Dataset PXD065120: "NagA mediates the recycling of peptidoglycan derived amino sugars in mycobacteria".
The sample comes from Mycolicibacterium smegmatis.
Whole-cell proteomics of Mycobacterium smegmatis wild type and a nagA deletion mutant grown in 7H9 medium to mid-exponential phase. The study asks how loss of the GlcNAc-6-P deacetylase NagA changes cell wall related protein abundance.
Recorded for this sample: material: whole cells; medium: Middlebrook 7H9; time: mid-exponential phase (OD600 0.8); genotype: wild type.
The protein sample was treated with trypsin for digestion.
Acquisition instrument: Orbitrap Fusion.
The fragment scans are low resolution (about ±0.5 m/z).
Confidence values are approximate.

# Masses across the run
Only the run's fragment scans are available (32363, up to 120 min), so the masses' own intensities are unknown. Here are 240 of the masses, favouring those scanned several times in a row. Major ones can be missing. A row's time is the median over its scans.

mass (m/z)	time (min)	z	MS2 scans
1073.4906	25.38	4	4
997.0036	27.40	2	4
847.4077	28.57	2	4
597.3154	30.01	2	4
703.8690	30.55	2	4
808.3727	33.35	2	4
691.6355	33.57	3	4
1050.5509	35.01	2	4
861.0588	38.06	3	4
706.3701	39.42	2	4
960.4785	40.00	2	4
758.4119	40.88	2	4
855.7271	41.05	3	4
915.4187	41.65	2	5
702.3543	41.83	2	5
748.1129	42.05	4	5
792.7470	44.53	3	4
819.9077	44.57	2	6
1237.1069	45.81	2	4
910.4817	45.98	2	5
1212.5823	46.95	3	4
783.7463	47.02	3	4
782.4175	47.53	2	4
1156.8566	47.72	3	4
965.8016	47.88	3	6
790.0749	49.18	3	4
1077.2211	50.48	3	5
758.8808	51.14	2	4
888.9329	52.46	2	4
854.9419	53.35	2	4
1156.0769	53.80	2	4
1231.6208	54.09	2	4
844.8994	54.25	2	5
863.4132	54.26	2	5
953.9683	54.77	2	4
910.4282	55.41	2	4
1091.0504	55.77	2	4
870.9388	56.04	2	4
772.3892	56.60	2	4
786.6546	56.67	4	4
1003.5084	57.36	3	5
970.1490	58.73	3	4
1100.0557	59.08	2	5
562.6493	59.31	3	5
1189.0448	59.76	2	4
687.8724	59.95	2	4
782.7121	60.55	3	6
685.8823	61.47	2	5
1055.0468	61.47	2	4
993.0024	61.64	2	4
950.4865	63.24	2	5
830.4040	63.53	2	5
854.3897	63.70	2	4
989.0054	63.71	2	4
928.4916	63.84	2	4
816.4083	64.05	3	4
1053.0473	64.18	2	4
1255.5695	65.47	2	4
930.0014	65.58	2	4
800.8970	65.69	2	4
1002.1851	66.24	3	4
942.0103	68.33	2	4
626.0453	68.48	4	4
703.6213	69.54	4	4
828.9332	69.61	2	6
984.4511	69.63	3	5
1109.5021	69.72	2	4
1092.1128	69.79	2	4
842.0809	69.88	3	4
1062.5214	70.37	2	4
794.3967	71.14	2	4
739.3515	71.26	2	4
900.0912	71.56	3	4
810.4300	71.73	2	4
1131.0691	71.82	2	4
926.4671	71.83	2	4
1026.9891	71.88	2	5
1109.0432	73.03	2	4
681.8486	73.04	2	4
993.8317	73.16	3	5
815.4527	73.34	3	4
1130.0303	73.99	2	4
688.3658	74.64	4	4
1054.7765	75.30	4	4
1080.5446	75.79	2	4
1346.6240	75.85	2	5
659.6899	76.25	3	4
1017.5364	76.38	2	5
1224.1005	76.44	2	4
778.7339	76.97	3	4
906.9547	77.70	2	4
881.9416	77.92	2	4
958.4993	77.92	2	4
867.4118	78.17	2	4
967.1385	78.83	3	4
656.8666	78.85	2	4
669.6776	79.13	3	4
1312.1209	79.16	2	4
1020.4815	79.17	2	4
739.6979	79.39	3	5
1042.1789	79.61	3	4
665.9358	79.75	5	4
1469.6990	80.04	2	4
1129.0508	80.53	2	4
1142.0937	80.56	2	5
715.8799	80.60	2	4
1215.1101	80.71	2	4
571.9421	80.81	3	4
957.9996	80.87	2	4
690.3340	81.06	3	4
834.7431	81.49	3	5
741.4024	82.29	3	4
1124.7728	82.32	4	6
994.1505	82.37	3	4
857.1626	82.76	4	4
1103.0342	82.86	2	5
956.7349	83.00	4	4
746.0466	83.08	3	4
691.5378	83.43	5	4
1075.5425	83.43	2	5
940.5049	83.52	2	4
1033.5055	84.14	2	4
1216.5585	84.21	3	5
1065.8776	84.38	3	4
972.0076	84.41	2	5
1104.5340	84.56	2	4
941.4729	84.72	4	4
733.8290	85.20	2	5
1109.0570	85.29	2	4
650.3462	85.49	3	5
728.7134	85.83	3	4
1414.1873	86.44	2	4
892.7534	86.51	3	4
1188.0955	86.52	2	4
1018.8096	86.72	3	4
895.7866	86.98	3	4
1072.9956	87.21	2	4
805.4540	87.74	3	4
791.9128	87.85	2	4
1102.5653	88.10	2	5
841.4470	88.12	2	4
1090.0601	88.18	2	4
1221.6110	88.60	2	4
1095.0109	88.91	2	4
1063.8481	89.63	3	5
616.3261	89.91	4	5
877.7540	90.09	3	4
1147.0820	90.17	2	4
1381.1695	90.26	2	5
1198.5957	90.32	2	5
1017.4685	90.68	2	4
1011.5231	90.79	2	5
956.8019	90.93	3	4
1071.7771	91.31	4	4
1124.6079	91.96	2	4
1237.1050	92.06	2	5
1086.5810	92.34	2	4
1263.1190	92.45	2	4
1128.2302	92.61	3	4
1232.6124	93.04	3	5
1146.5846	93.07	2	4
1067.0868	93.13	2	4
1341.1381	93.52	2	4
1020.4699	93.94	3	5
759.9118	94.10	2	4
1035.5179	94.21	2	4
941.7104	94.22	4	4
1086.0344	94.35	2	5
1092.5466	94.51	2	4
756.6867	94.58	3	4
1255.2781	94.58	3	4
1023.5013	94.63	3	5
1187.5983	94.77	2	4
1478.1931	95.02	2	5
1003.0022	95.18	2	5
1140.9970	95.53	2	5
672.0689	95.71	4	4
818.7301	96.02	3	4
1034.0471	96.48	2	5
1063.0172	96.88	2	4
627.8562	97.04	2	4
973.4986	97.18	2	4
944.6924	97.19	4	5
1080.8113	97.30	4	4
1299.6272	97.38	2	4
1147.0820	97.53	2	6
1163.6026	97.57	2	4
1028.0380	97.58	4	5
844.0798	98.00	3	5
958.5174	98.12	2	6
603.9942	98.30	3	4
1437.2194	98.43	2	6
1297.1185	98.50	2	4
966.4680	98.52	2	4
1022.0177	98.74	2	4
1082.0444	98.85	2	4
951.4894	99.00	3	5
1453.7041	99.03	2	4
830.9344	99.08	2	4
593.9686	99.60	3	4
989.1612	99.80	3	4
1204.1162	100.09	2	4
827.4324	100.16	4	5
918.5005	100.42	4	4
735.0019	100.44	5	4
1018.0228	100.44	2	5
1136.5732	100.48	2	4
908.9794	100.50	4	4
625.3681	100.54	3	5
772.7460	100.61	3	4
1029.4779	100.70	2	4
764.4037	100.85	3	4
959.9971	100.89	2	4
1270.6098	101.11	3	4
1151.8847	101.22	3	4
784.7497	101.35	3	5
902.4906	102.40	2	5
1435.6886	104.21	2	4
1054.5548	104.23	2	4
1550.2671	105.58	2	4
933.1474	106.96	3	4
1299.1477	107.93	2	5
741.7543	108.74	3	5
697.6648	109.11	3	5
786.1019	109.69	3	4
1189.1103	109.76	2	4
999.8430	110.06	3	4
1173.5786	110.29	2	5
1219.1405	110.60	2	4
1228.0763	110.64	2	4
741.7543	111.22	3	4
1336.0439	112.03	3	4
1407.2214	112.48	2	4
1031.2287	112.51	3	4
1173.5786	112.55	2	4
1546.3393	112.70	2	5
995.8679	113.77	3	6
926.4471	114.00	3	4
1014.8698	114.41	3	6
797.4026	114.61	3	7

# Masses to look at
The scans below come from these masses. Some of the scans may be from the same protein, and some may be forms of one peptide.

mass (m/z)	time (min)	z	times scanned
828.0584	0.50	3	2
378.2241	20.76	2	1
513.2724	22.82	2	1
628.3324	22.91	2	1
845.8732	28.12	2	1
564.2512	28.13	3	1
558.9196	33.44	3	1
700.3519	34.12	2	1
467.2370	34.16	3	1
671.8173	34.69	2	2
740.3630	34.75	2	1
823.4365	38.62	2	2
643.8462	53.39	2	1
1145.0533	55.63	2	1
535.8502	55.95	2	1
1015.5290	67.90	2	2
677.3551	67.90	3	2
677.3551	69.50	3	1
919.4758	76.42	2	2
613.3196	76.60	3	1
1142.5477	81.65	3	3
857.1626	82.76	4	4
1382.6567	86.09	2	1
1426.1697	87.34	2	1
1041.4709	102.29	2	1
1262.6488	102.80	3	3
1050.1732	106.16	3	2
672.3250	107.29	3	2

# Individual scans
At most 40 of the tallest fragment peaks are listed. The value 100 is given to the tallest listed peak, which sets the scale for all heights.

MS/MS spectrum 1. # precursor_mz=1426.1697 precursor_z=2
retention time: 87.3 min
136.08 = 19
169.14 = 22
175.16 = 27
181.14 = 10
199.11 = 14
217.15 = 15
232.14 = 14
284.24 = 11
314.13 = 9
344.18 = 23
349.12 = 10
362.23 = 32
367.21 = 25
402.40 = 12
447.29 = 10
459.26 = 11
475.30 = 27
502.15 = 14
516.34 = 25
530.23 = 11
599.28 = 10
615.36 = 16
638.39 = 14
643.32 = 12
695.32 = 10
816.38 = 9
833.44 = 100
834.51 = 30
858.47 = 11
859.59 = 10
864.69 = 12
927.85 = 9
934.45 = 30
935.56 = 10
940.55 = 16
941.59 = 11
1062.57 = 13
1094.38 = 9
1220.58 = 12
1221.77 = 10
Call: SEPAPTYLYGYGGFQSAQTPGYGGGIGR
Conf.: 0.90
Runners-up: none close
Identified fragments:
- 175.16: y1
- 232.14: y2
- 402.40: y4
- 459.26: y5
- 516.34: y6
- 833.44: y9
- 934.45: y10
- 1062.57: y11
- 1220.58: y13
- 217.15: b2
- 314.13: b3
- 816.38: y9-NH3
- 199.11: b2-H2O
- 367.21: b4-H2O
- 136.08: immonium Y
- 834.51: y9 isotope
- 935.56: y10 isotope
- 1221.77: y13 isotope

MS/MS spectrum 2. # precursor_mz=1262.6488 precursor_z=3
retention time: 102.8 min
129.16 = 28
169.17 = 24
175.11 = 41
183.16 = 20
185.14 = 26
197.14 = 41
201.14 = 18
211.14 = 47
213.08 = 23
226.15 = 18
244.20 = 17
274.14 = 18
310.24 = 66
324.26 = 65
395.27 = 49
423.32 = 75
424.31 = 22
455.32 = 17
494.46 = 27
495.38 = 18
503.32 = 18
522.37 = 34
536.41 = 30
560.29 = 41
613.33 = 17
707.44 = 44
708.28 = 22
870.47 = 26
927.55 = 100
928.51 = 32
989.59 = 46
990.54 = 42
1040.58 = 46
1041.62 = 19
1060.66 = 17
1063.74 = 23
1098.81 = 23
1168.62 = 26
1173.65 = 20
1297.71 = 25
Call: VPLIVLSANRPYEM[+15.9949]LGTGANQTFEQLGYFGTQVR
Conf.: 0.90
Runners-up: none close
Identified fragments:
- 175.11: y1
- 274.14: y2
- 503.32: y4
- 560.29: y5
- 707.44: y6
- 870.47: y7
- 927.55: y8
- 1040.58: y9
- 1168.62: y10
- 1297.71: y11
- 197.14: b2
- 310.24: b3
- 423.32: b4
- 522.37: b5
- 1063.74: b10
- 169.17: a2
- 494.46: a5
- 424.31: b4 isotope
- 708.28: y6 isotope
- 928.51: y8 isotope
- 1041.62: y9 isotope

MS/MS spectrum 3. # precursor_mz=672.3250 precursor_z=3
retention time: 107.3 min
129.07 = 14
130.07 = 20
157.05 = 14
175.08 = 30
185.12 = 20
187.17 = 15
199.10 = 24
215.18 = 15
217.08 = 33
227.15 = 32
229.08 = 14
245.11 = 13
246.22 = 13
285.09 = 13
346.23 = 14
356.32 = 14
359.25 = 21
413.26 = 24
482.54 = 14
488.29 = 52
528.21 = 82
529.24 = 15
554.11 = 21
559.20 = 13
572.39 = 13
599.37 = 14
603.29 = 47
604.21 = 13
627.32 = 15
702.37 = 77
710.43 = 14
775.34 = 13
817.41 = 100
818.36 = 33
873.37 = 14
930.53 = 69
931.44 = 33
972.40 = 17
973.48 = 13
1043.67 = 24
Call: TDEPEWDVIIDVDELAR
Conf.: 0.99
Runners-up: none close
Identified fragments:
- 175.08: y1
- 246.22: y2
- 359.25: y3
- 488.29: y4
- 603.29: y5
- 702.37: y6
- 817.41: y7
- 930.53: y8
- 1043.67: y9
- 217.08: b2
- 346.23: b3
- 873.37: b7
- 972.40: b8
- 157.05: y1-H2O
- 199.10: b2-H2O
- 604.21: y5 isotope
- 818.36: y7 isotope
- 931.44: y8 isotope
- 973.48: b8 isotope

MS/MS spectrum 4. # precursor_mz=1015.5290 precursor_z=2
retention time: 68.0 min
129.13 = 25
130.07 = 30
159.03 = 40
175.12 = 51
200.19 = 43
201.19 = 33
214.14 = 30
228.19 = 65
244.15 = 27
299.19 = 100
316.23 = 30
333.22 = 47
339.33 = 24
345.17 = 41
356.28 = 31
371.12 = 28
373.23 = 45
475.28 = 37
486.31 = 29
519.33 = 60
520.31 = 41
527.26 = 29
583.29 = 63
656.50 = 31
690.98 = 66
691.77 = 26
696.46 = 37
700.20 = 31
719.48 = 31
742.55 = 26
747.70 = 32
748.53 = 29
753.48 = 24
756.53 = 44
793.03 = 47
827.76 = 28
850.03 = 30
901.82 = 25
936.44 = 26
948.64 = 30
Call: NLAFHLGGHINHSIWWK
Conf.: 0.95
Runners-up: none close
Identified fragments:
- 333.22: y2
- 519.33: y3
- 719.48: y5
- 793.03: y13++
- 228.19: b2
- 299.19: b3
- 583.29: b5
- 696.46: b6
- 753.48: b7
- 656.50: b12++
- 756.53: b14++
- 129.13: y1-H2O
- 130.07: y1-NH3
- 316.23: y2-NH3
- 200.19: a2
- 159.03: immonium W

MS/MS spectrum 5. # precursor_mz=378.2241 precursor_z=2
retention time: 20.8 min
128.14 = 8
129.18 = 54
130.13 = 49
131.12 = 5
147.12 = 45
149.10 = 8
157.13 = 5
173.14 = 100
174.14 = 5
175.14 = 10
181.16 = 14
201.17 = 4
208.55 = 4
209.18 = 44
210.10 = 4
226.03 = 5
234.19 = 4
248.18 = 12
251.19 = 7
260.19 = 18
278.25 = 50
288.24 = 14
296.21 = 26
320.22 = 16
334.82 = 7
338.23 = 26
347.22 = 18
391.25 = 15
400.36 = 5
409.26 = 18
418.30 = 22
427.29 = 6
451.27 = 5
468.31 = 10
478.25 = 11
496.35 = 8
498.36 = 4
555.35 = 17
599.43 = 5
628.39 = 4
Call: SLHASIK
Conf.: 0.99
Runners-up: none close
Identified fragments:
- 147.12: y1
- 260.19: y2
- 347.22: y3
- 418.30: y4
- 555.35: y5
- 278.25: y5++
- 334.82: y6++
- 201.17: b2
- 338.23: b3
- 409.26: b4
- 496.35: b5
- 129.18: y1-H2O
- 400.36: y4-H2O
- 320.22: b3-H2O
- 391.25: b4-H2O
- 478.25: b5-H2O
- 173.14: a2
- 468.31: a5

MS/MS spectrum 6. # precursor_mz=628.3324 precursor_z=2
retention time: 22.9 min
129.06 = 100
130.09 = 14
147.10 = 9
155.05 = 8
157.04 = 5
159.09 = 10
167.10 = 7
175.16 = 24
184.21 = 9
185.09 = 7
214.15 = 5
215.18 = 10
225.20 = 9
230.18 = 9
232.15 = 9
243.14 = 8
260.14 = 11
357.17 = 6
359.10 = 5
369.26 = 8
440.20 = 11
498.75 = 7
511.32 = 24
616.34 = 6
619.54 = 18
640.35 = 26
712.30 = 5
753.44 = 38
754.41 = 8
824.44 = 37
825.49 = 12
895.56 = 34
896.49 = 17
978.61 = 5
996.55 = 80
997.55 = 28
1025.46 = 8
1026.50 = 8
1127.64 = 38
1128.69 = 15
Call: KMTAALEAAGHR
Conf.: 0.98
Runners-up: none close
Identified fragments:
- 175.16: y1
- 369.26: y3
- 440.20: y4
- 511.32: y5
- 640.35: y6
- 753.44: y7
- 824.44: y8
- 895.56: y9
- 996.55: y10
- 498.75: y10++
- 1127.64: y11
- 260.14: b2
- 616.34: b6
- 157.04: y1-H2O
- 978.61: y10-H2O
- 243.14: b2-NH3
- 232.15: a2
- 619.54: parent-H2O++
- 754.41: y7 isotope
- 825.49: y8 isotope
- 896.49: y9 isotope
- 997.55: y10 isotope
- 1128.69: y11 isotope

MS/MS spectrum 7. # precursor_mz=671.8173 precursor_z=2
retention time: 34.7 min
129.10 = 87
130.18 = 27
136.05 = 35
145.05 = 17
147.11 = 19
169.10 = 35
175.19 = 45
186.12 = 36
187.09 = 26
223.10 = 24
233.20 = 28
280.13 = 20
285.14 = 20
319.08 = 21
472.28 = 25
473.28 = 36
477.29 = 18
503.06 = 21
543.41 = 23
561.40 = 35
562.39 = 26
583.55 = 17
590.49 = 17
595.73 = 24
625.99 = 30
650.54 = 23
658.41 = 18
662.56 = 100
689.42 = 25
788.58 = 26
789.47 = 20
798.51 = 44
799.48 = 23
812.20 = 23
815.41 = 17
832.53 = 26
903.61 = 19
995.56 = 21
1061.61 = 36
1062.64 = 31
Call: YSPYQNISADGK
Conf.: 0.99
Runners-up: none close
Identified fragments:
- 147.11: y1
- 319.08: y3
- 477.29: y5
- 832.53: y8
- 995.56: y9
- 129.10: y1-H2O
- 186.12: y2-H2O
- 815.41: y8-NH3
- 233.20: b2-H2O
- 223.10: a2
- 590.49: y6 or y11++
- 662.56: parent-H2O++

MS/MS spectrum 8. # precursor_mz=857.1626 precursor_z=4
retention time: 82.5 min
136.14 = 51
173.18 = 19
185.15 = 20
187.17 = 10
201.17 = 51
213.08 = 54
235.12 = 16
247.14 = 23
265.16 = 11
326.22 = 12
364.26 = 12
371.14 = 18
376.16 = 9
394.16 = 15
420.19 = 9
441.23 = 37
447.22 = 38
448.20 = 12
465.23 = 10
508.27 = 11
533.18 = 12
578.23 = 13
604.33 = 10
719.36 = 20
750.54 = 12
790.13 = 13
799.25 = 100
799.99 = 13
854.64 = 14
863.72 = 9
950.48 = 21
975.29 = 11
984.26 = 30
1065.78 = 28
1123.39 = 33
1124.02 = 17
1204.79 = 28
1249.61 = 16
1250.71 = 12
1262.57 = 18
Call: AEYTLPDLDYDYGALEPHISGQINELHHSK
Conf.: 0.99
Runners-up: none close
Identified fragments:
- 371.14: y3
- 508.27: y4
- 376.16: y6++
- 1249.61: y11
- 799.25: y14++
- 863.72: y15++
- 984.26: y18++
- 1065.78: y19++
- 1204.79: y21++
- 1262.57: y22++
- 950.48: y25+++
- 201.17: b2
- 465.23: b4
- 578.23: b5
- 604.33: y5-NH3
- 854.64: y15-H2O++
- 447.22: b4-H2O
- 750.54: y13++ or y6
- 1123.39: y20++ or b20-H2O++
- 136.14: immonium Y
- 448.20: b4-H2O isotope
- 1250.71: y11 isotope

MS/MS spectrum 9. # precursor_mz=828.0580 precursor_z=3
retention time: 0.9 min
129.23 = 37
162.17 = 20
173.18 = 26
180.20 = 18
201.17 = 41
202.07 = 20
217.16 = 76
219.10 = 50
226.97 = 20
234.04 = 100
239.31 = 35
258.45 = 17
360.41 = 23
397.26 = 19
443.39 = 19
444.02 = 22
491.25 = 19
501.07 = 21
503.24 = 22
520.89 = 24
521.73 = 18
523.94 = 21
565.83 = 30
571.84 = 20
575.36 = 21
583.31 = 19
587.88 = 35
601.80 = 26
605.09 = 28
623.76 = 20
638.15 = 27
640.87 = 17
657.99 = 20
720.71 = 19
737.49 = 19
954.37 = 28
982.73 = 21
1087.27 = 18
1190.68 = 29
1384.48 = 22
Call: no reliable match

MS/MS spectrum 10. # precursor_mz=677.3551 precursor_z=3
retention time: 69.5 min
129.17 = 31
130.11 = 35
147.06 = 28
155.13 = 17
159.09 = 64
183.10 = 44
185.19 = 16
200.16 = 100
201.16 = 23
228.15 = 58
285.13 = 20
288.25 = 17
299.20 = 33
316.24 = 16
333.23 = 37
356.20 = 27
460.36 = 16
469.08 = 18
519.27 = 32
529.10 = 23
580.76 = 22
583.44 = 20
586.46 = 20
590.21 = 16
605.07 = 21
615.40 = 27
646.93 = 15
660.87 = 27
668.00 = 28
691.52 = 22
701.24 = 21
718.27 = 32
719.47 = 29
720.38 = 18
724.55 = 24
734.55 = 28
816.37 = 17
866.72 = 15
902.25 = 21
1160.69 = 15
The same neutral mass as scan 4, at another charge, but 2 min later. Recurring here: that scan's b2, b3, b5, y2 and y3.
Call: NLAFHLGGHINHSIWWK
Conf.: 0.60
Runners-up: NLAFHLGGHVNHTIWWK (confidence 0.35)
More than one sequence is compatible with the scan.
Identified fragments for the leading candidate:
- 147.06: y1
- 333.23: y2
- 519.27: y3
- 668.00: y11++
- 724.55: y12++
- 529.10: y13+++
- 866.72: y14++
- 902.25: y15++
- 228.15: b2
- 299.20: b3
- 583.44: b5
- 129.17: y1-H2O
- 130.11: y1-NH3
- 615.40: y4-NH3
- 200.16: a2
- 159.09: immonium W

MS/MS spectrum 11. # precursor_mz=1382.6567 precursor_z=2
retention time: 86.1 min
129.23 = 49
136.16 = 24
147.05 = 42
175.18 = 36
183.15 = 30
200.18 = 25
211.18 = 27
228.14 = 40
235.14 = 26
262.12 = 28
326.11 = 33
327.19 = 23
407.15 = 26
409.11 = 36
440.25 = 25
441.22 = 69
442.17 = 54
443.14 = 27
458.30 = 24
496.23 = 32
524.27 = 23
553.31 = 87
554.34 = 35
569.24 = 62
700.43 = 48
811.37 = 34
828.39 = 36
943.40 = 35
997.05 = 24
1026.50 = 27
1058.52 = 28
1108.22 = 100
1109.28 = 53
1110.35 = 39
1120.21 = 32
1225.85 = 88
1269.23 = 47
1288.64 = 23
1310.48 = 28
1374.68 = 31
Call: NLSPNGGDKPTGELAAAIDDQFGSFDK
Conf.: 0.90
Runners-up: none close
Identified fragments:
- 147.05: y1
- 262.12: y2
- 409.11: y3
- 496.23: y4
- 553.31: y5
- 700.43: y6
- 828.39: y7
- 943.40: y8
- 1058.52: y9
- 1120.21: y22++
- 1225.85: y24++
- 1269.23: y25++
- 228.14: b2
- 811.37: y7-NH3
- 211.18: b2-NH3
- 200.18: a2
- 554.34: y5 isotope

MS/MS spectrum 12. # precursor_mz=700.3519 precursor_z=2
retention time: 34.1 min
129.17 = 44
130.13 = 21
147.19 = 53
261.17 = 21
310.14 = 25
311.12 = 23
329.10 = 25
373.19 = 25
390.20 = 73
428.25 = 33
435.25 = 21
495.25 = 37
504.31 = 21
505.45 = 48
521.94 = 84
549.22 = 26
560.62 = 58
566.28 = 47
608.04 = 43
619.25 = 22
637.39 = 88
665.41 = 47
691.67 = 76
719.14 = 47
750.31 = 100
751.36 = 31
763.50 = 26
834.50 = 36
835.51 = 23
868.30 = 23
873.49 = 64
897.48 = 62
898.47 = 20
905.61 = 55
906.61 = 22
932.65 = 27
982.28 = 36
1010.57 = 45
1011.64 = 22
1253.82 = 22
Call: ANGDHAAIFLNEK
Conf.: 0.99
Runners-up: none close
Identified fragments:
- 147.19: y1
- 390.20: y3
- 763.50: y6
- 834.50: y7
- 905.61: y8
- 521.94: y9++
- 608.04: y11++
- 495.25: b5
- 566.28: b6
- 637.39: b7
- 750.31: b8
- 897.48: b9
- 1010.57: b10
- 1253.82: b12
- 129.17: y1-H2O
- 373.19: y3-NH3
- 549.22: b6-NH3
- 619.25: b7-H2O
- 310.14: b7-H2O++
- 691.67: parent-H2O++
- 751.36: b8 isotope
- 835.51: y7 isotope
- 898.47: b9 isotope
- 906.61: y8 isotope
- 1011.64: b10 isotope

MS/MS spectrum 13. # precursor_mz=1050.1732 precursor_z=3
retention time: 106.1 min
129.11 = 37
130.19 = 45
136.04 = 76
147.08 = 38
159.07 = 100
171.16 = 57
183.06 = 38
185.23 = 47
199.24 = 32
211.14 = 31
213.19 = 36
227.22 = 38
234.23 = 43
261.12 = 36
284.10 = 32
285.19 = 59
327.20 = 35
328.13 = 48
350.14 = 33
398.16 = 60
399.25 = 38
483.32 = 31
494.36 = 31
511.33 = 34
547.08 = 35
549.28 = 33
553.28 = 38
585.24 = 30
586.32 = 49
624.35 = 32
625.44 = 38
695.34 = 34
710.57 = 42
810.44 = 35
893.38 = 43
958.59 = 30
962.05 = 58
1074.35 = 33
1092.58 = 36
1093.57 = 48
Call: FHLLLAGASWVAEYGNPDDPADWEFISK
Conf.: 0.90
Runners-up: none close
Identified fragments:
- 147.08: y1
- 234.23: y2
- 494.36: y4
- 1092.58: y9
- 285.19: b2
- 398.16: b3
- 511.33: b4
- 624.35: b5
- 129.11: y1-H2O
- 136.04: immonium Y
- 159.07: immonium W

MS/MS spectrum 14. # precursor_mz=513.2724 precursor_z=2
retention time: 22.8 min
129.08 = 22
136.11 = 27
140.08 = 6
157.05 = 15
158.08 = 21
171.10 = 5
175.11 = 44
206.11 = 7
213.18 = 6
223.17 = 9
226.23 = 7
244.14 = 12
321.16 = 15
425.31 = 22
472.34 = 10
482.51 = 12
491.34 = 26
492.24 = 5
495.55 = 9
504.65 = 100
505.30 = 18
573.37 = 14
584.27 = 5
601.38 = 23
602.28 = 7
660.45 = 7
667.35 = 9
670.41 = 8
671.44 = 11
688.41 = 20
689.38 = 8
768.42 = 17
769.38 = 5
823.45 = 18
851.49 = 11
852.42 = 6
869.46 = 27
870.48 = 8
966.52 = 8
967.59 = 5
Call: RTTLESYR
Conf.: 0.99
Runners-up: none close
Identified fragments:
- 175.11: y1
- 425.31: y3
- 667.35: y5
- 768.42: y6
- 869.46: y7
- 472.34: b4
- 601.38: b5
- 688.41: b6
- 851.49: b7
- 158.08: y1-NH3
- 321.16: y2-NH3
- 584.27: b5-NH3
- 670.41: b6-H2O
- 671.44: b6-NH3
- 129.08: a1
- 573.37: a5
- 660.45: a6
- 823.45: a7
- 504.65: parent-H2O++
- 136.11: immonium Y
- 602.28: b5 isotope
- 689.38: b6 isotope
- 769.38: y6 isotope
- 870.48: y7 isotope

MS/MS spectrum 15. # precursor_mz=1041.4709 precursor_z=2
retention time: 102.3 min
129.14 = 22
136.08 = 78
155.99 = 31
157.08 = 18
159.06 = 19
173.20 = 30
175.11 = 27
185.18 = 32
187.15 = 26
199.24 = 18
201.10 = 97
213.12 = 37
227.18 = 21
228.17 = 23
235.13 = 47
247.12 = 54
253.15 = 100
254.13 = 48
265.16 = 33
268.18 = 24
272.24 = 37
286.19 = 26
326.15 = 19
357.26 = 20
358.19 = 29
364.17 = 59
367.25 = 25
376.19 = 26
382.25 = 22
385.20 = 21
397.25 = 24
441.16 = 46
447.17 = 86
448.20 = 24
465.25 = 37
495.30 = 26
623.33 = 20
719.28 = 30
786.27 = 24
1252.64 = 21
Call: AEYTLPDLDYDYGALEPH
Conf.: 0.99
Runners-up: none close
Identified fragments:
- 155.99: y1
- 253.15: y2
- 382.25: y3
- 495.30: y4
- 623.33: y6
- 786.27: y7
- 201.10: b2
- 364.17: b3
- 465.25: b4
- 235.13: y2-H2O
- 447.17: b4-H2O
- 173.20: a2
- 136.08: immonium Y
- 448.20: b4-H2O isotope

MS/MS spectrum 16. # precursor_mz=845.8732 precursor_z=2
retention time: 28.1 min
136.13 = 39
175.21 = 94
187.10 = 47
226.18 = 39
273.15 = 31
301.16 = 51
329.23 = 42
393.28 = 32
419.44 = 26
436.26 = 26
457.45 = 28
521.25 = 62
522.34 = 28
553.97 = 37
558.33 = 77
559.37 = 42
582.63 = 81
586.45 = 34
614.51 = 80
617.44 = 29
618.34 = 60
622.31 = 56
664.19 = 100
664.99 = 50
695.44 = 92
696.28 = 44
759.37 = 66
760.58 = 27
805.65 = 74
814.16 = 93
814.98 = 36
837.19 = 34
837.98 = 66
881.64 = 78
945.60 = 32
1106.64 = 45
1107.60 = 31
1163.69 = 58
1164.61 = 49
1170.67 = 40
Call: GGGEYGPQWHTQAM[+15.9949]R
Conf.: 0.99
Runners-up: none close
Identified fragments:
- 175.21: y1
- 393.28: y3
- 622.31: y5
- 759.37: y6
- 945.60: y7
- 1170.67: y9
- 614.51: y10++
- 301.16: b4
- 618.34: b7
- 273.15: a4
- 436.26: a5
- 521.25: y4 or b6
- 837.19: parent-H2O++
- 136.13: immonium Y

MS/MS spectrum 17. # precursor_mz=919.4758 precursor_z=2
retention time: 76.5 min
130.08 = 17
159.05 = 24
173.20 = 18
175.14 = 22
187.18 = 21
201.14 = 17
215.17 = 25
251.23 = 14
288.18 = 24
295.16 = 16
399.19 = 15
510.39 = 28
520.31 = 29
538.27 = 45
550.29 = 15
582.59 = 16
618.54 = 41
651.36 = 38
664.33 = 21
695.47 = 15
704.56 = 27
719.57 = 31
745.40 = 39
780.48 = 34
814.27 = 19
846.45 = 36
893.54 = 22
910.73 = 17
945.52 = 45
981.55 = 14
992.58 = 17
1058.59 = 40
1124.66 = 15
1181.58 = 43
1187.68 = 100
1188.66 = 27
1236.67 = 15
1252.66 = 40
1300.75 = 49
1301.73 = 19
Call: DVVSHIEIVTPGTWER
Conf.: 0.99
Runners-up: none close
Identified fragments:
- 175.14: y1
- 745.40: y6
- 846.45: y7
- 945.52: y8
- 1058.59: y9
- 1187.68: y10
- 1300.75: y11
- 719.57: y12++
- 215.17: b2
- 538.27: b5
- 651.36: b6
- 780.48: b7
- 893.54: b8
- 992.58: b9
- 520.31: b5-H2O
- 187.18: a2
- 510.39: a5
- 910.73: parent-H2O++
- 159.05: immonium W
- 1188.66: y10 isotope
- 1301.73: y11 isotope

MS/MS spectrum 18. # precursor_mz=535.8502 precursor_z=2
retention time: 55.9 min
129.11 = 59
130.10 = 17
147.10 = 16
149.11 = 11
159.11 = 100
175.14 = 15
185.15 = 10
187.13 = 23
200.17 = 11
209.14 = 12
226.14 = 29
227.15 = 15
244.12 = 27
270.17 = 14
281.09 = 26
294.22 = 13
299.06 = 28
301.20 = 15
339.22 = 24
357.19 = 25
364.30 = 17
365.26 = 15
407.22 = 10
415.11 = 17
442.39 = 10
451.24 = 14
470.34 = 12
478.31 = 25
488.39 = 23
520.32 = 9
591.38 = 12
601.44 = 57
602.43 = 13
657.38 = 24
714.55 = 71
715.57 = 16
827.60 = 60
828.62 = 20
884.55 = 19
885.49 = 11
Call: DKLILVTLR
Conf.: 0.99
Runners-up: none close
Identified fragments:
- 175.14: y1
- 488.39: y4
- 601.44: y5
- 301.20: y5++
- 714.55: y6
- 827.60: y7
- 244.12: b2
- 357.19: b3
- 470.34: b4
- 270.17: y2-H2O
- 226.14: b2-H2O
- 339.22: b3-H2O
- 602.43: y5 isotope
- 715.57: y6 isotope
- 828.62: y7 isotope

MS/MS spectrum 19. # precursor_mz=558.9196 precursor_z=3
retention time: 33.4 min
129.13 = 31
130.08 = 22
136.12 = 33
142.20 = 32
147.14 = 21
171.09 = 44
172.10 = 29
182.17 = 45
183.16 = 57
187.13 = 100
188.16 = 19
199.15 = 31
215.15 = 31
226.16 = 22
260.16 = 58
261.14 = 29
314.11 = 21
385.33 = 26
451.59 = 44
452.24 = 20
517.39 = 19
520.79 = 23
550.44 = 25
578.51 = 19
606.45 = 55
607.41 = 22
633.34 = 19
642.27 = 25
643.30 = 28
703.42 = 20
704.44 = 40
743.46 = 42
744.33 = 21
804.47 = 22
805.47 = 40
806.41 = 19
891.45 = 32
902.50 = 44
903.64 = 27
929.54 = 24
Call: GGGEYGPQWHTQAMR
Conf.: 0.90
Runners-up: none close
Identified fragments:
- 743.46: y6
- 929.54: y7
- 606.45: y5 or y10++
- 136.12: immonium Y
- 744.33: y6 isotope

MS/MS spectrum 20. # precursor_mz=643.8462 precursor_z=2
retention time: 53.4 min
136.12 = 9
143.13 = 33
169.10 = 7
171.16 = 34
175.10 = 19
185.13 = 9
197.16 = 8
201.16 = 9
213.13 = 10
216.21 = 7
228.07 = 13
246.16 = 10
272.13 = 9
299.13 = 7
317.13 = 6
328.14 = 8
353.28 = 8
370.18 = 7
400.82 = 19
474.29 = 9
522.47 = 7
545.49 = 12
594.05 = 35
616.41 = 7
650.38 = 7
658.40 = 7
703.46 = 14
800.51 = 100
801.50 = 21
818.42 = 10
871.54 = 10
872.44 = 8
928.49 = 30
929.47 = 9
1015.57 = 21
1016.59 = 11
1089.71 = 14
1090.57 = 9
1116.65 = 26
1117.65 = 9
Call: AVTSGAPSAAWLR
Conf.: 0.99
Runners-up: none close
Identified fragments:
- 175.10: y1
- 474.29: y3
- 545.49: y4
- 616.41: y5
- 703.46: y6
- 800.51: y7
- 400.82: y7++
- 871.54: y8
- 928.49: y9
- 1015.57: y10
- 1116.65: y11
- 171.16: b2
- 272.13: b3
- 143.13: a2
- 801.50: y7 isotope
- 929.47: y9 isotope
- 1016.59: y10 isotope
- 1117.65: y11 isotope

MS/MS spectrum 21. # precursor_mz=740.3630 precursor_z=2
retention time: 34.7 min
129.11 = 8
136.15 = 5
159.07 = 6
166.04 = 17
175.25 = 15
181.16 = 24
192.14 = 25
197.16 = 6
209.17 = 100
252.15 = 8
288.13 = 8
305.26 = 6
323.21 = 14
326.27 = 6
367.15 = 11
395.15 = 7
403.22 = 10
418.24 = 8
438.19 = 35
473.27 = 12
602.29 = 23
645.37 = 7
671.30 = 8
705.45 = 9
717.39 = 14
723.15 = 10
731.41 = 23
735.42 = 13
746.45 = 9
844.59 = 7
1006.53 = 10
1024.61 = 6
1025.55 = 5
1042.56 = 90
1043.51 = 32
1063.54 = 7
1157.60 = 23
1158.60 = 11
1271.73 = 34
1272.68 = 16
Call: AHNDPTLEALGGER
Conf.: 0.99
Runners-up: none close
Identified fragments:
- 175.25: y1
- 418.24: y4
- 602.29: y6
- 844.59: y8
- 473.27: y9++
- 1042.56: y10
- 1157.60: y11
- 1271.73: y12
- 209.17: b2
- 323.21: b3
- 438.19: b4
- 1024.61: y10-H2O
- 192.14: b2-NH3
- 305.26: b3-H2O
- 181.16: a2
- 1043.51: y10 isotope
- 1272.68: y12 isotope

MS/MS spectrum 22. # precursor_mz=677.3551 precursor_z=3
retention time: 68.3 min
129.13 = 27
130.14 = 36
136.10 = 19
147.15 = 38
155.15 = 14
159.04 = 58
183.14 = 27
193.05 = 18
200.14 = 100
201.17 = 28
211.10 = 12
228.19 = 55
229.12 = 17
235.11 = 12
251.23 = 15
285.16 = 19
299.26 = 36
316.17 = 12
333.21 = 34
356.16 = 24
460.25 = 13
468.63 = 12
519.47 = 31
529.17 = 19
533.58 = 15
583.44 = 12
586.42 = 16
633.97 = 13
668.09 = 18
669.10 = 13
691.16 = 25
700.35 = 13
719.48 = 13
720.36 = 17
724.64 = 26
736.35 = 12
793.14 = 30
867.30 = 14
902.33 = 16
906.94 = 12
Same neutral mass as scan 4, at another charge and at about the same time. Shared peaks include that scan's b2, b3, b5, y2, y3, y5 and y13++.
Call: NLAFHLGGHINHSIWWK
Conf.: 0.90
Runners-up: NLAFHLGGHVNHTIWWK (confidence 0.10)
More than one sequence is compatible with the scan.
Identified fragments for the leading candidate:
- 147.15: y1
- 333.21: y2
- 519.47: y3
- 719.48: y5
- 668.09: y11++
- 724.64: y12++
- 793.14: y13++
- 529.17: y13+++
- 902.33: y15++
- 228.19: b2
- 299.26: b3
- 583.44: b5
- 700.35: b13++
- 129.13: y1-H2O
- 130.14: y1-NH3
- 316.17: y2-NH3
- 211.10: b2-NH3
- 736.35: b7-NH3
- 200.14: a2
- 159.04: immonium W

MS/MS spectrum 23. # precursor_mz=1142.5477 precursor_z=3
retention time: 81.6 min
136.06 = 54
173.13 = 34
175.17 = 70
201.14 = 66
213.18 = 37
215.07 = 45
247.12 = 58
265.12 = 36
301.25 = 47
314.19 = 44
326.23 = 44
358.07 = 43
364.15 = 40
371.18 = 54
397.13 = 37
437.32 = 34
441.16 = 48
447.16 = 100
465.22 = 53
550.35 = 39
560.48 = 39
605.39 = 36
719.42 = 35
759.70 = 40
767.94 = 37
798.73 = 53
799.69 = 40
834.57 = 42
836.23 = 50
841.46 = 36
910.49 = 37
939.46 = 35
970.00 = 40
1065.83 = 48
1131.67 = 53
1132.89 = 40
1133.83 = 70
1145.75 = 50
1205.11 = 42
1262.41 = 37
The same neutral mass as scan 8, in a different charge state. Shared peaks include that scan's b2, b4, y3, y19++ and y22++.
Call: AEYTLPDLDYDYGALEPHISGQINELHHSK
Conf.: 0.90
Runners-up: none close
Identified fragments:
- 371.18: y3
- 1065.83: y19++
- 1262.41: y22++
- 201.14: b2
- 364.15: b3
- 465.22: b4
- 173.13: a2
- 136.06: immonium Y

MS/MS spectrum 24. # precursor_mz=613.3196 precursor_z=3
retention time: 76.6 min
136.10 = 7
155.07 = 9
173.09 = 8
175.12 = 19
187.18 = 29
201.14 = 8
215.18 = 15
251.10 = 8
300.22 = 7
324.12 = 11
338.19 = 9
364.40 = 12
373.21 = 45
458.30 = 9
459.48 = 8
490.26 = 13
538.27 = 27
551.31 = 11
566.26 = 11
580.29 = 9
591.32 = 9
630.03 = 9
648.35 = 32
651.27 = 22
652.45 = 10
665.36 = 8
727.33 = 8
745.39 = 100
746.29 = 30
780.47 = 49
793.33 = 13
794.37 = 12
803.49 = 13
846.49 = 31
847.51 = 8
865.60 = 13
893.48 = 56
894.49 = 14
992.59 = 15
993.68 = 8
The same neutral mass as scan 17, in a different charge state and at about the same time. Shared peaks include scan 17's b2, b5, b7, b8, b9, y1, y6 and y7.
Call: DVVSHIEIVTPGTWER
Conf.: 0.99
Runners-up: none close
Identified fragments:
- 175.12: y1
- 490.26: y3
- 591.32: y4
- 648.35: y5
- 745.39: y6
- 846.49: y7
- 215.18: b2
- 201.14: b4++
- 538.27: b5
- 780.47: b7
- 893.48: b8
- 992.59: b9
- 727.33: y6-H2O
- 803.49: y14-H2O++
- 187.18: a2
- 373.21: y6++ or a4
- 651.27: b6 or y11++
- 746.29: y6 isotope
- 847.51: y7 isotope
- 894.49: b8 isotope
- 993.68: b9 isotope

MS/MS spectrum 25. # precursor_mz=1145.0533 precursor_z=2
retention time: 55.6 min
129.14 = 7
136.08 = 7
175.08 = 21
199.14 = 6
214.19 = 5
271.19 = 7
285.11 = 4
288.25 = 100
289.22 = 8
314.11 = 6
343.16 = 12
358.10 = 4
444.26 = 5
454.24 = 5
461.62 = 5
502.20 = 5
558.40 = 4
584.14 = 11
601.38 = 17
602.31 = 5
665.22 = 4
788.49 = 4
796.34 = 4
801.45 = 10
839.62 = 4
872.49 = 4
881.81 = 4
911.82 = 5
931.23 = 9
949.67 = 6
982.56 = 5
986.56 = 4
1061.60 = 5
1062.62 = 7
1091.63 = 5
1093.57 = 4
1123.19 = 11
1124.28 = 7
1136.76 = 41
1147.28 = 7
Call: RGEPLENAETVYEAEPTDIR
Conf.: 0.90
Runners-up: none close
Identified fragments:
- 175.08: y1
- 288.25: y2
- 601.38: y5
- 801.45: y7
- 1093.57: y9
- 214.19: b2
- 343.16: b3
- 796.34: b7
- 271.19: y2-NH3
- 129.14: a1
- 839.62: a8
- 136.08: immonium Y
- 602.31: y5 isotope

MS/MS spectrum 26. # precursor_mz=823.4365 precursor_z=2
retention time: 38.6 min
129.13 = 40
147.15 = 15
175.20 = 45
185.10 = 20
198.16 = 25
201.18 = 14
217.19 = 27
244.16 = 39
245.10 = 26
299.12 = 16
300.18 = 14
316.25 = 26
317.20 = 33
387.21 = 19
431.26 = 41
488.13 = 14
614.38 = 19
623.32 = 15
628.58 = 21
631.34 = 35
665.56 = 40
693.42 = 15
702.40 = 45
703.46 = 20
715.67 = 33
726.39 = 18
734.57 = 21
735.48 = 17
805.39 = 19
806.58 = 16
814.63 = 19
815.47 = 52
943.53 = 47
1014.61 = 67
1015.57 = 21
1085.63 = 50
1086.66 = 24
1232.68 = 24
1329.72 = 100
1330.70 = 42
Call: KSTPFAAQLAAENAAR
Conf.: 0.99
Runners-up: none close
Identified fragments:
- 175.20: y1
- 431.26: y4
- 631.34: y6
- 702.40: y7
- 815.47: y8
- 943.53: y9
- 1014.61: y10
- 1085.63: y11
- 1232.68: y12
- 1329.72: y13
- 703.46: b7
- 1086.66: b11
- 198.16: b2-H2O
- 614.38: b6-H2O
- 299.12: b3-H2O or y3-H2O
- 317.20: y3 or b3
- 665.56: y13++ or b13++
- 814.63: parent-H2O++
- 1330.70: y13 isotope

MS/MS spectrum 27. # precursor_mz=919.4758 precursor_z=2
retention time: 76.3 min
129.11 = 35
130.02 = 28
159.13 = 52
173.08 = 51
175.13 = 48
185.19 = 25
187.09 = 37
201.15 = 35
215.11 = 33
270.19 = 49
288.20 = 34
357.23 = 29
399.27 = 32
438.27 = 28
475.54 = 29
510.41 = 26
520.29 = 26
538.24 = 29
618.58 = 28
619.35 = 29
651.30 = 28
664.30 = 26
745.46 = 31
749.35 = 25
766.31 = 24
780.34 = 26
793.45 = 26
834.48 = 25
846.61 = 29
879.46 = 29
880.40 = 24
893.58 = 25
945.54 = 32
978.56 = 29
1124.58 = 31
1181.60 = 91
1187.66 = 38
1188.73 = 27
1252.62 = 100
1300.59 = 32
The same precursor as scan 17 and at about the same time. The peaks in common include that scan's b7, b8, y1, y6, y7, y8, y10 and y11.
Call: DVVSHIEIVTPGTWER
Conf.: 0.99
Runners-up: none close
Identified fragments:
- 175.13: y1
- 745.46: y6
- 846.61: y7
- 945.54: y8
- 1187.66: y10
- 1300.59: y11
- 215.11: b2
- 538.24: b5
- 651.30: b6
- 780.34: b7
- 893.58: b8
- 520.29: b5-H2O
- 187.09: a2
- 510.41: a5
- 159.13: immonium W
- 1188.73: y10 isotope

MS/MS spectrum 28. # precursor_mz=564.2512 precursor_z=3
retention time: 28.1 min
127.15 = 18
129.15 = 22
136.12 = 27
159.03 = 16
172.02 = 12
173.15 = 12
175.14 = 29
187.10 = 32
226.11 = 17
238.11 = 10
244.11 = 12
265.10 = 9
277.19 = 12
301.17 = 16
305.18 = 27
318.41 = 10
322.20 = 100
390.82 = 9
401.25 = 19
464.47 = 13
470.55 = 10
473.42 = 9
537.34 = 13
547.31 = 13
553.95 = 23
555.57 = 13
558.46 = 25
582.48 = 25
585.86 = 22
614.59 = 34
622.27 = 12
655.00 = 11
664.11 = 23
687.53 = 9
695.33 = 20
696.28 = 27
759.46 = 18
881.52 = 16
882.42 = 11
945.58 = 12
The same neutral mass as scan 16, at another charge and at about the same time. Shared peaks include scan 16's b4, y1, y5, y6, y7 and y10++.
Call: GGGEYGPQWHTQAM[+15.9949]R
Conf.: 0.99
Runners-up: none close
Identified fragments:
- 175.14: y1
- 322.20: y2
- 622.27: y5
- 759.46: y6
- 945.58: y7
- 473.42: y7++
- 537.34: y8++
- 614.59: y10++
- 172.02: b3
- 301.17: b4
- 305.18: y2-NH3
- 585.86: y9++ or b11++
- 558.46: parent-H2O+++
- 136.12: immonium Y
- 159.03: immonium W

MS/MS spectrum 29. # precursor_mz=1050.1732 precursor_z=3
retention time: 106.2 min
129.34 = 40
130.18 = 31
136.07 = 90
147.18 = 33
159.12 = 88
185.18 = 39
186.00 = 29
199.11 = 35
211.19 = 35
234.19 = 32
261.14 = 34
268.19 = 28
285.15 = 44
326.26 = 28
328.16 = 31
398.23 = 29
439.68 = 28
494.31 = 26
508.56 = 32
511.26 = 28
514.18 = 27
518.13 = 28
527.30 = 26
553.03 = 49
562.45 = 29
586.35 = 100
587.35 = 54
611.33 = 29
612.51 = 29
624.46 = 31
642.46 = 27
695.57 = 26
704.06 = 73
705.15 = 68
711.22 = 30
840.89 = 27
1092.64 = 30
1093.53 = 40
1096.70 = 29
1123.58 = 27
Same precursor as scan 13 and at about the same time. Shared peaks include that scan's b2, b3, b4, b5, y1, y2, y4 and y9.
Call: FHLLLAGASWVAEYGNPDDPADWEFISK
Conf.: 0.90
Runners-up: none close
Identified fragments:
- 147.18: y1
- 234.19: y2
- 494.31: y4
- 1092.64: y9
- 285.15: b2
- 398.23: b3
- 511.26: b4
- 624.46: b5
- 695.57: b6
- 1096.70: b10
- 268.19: b2-NH3
- 136.07: immonium Y
- 159.12: immonium W

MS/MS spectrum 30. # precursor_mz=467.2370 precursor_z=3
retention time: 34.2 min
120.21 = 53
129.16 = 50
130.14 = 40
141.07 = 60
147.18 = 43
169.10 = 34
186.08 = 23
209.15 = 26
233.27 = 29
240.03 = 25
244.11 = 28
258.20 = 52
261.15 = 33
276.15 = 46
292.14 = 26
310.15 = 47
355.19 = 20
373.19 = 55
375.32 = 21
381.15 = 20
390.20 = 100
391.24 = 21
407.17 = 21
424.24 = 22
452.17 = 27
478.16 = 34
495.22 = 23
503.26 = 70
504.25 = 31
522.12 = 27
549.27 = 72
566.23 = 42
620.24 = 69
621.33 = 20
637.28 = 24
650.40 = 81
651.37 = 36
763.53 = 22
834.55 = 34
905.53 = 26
Same neutral mass as scan 12, in a different charge state and at about the same time. The peaks in common include that scan's b6, b7, y1, y3, y6, y7, y8 and y9++.
Call: ANGDHAAIFLNEK
Conf.: 0.99
Runners-up: none close
Identified fragments:
- 147.18: y1
- 276.15: y2
- 390.20: y3
- 503.26: y4
- 650.40: y5
- 763.53: y6
- 834.55: y7
- 905.53: y8
- 522.12: y9++
- 186.08: b2
- 495.22: b5
- 566.23: b6
- 637.28: b7
- 129.16: y1-H2O
- 169.10: b2-NH3
- 478.16: b5-NH3
- 310.15: b7-H2O++
- 120.21: immonium F
- 391.24: y3 isotope
- 504.25: y4 isotope
- 651.37: y5 isotope

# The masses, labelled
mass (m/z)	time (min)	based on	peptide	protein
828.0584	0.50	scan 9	unassigned	-
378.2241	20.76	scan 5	SLHASIK	menD
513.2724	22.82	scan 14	RTTLESYR	Prolyl oligopeptidase family protein (A0QQW4)
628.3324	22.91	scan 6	KMTAALEAAGHR	Prolyl oligopeptidase family protein (A0QQW4)
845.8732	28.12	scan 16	GGGEYGPQWHTQAM[+15.9949]R	Prolyl oligopeptidase family protein (A0QQW4)
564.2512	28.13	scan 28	GGGEYGPQWHTQAM[+15.9949]R	Prolyl oligopeptidase family protein (A0QQW4)
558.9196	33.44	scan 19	GGGEYGPQWHTQAMR	Prolyl oligopeptidase family protein (A0QQW4)
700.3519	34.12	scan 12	ANGDHAAIFLNEK	sodA
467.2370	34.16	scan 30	ANGDHAAIFLNEK	sodA
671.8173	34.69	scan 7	YSPYQNISADGK	Prolyl oligopeptidase family protein (A0QQW4)
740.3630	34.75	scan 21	AHNDPTLEALGGER	Prolyl oligopeptidase family protein (A0QQW4)
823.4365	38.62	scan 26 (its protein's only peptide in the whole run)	KSTPFAAQLAAENAAR	rpsK (rests on one peptide)
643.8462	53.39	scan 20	AVTSGAPSAAWLR	menD
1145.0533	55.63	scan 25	RGEPLENAETVYEAEPTDIR	Prolyl oligopeptidase family protein (A0QQW4)
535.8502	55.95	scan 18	DKLILVTLR	Prolyl oligopeptidase family protein (A0QQW4)
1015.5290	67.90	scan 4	NLAFHLGGHINHSIWWK	sodA
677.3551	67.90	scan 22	NLAFHLGGHINHSIWWK	sodA
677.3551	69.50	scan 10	NLAFHLGGHINHSIWWK (uncertain)	sodA, if the peptide is right
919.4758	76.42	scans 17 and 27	DVVSHIEIVTPGTWER	Prolyl oligopeptidase family protein (A0QQW4)
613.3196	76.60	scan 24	DVVSHIEIVTPGTWER	Prolyl oligopeptidase family protein (A0QQW4)
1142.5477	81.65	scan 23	AEYTLPDLDYDYGALEPHISGQINELHHSK	sodA
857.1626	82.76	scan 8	AEYTLPDLDYDYGALEPHISGQINELHHSK	sodA
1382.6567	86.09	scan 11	NLSPNGGDKPTGELAAAIDDQFGSFDK	sodA
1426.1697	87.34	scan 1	SEPAPTYLYGYGGFQSAQTPGYGGGIGR	Prolyl oligopeptidase family protein (A0QQW4)
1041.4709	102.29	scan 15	AEYTLPDLDYDYGALEPH	sodA
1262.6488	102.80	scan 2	VPLIVLSANRPYEM[+15.9949]LGTGANQTFEQLGYFGTQVR	menD
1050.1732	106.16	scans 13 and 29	FHLLLAGASWVAEYGNPDDPADWEFISK	Prolyl oligopeptidase family protein (A0QQW4)
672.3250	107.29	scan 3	TDEPEWDVIIDVDELAR	Prolyl oligopeptidase family protein (A0QQW4)

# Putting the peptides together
- Scans 1, 3, 6, 7, 13, 14, 16, 17, 18, 19, 21, 24, 25, 27, 28 and 29: 11 peptides of Prolyl oligopeptidase family protein (MSMEG_0899, A0QQW4). These scans cover residues 26-39, 83-107, 199-218, 326-350, 435-462, 478-492, 558-597 and 619-630 of its 671 residues.
- Scans 2, 5 and 20: 3 peptides of 2-succinyl-5-enolpyruvyl-6-hydroxy-3-cyclohexene-1-carboxylate synthase (menD, A0QRG5). These scans cover residues 98-131, 322-334 and 537-543 of its 546 residues.
- Scans 4, 8, 11, 12, 15, 22, 23 and 30: 5 peptides of Superoxide dismutase [Mn] (sodA, A0R652). These scans cover residues 2-31 and 52-108 of its 207 residues. Scan 10 may belong here too.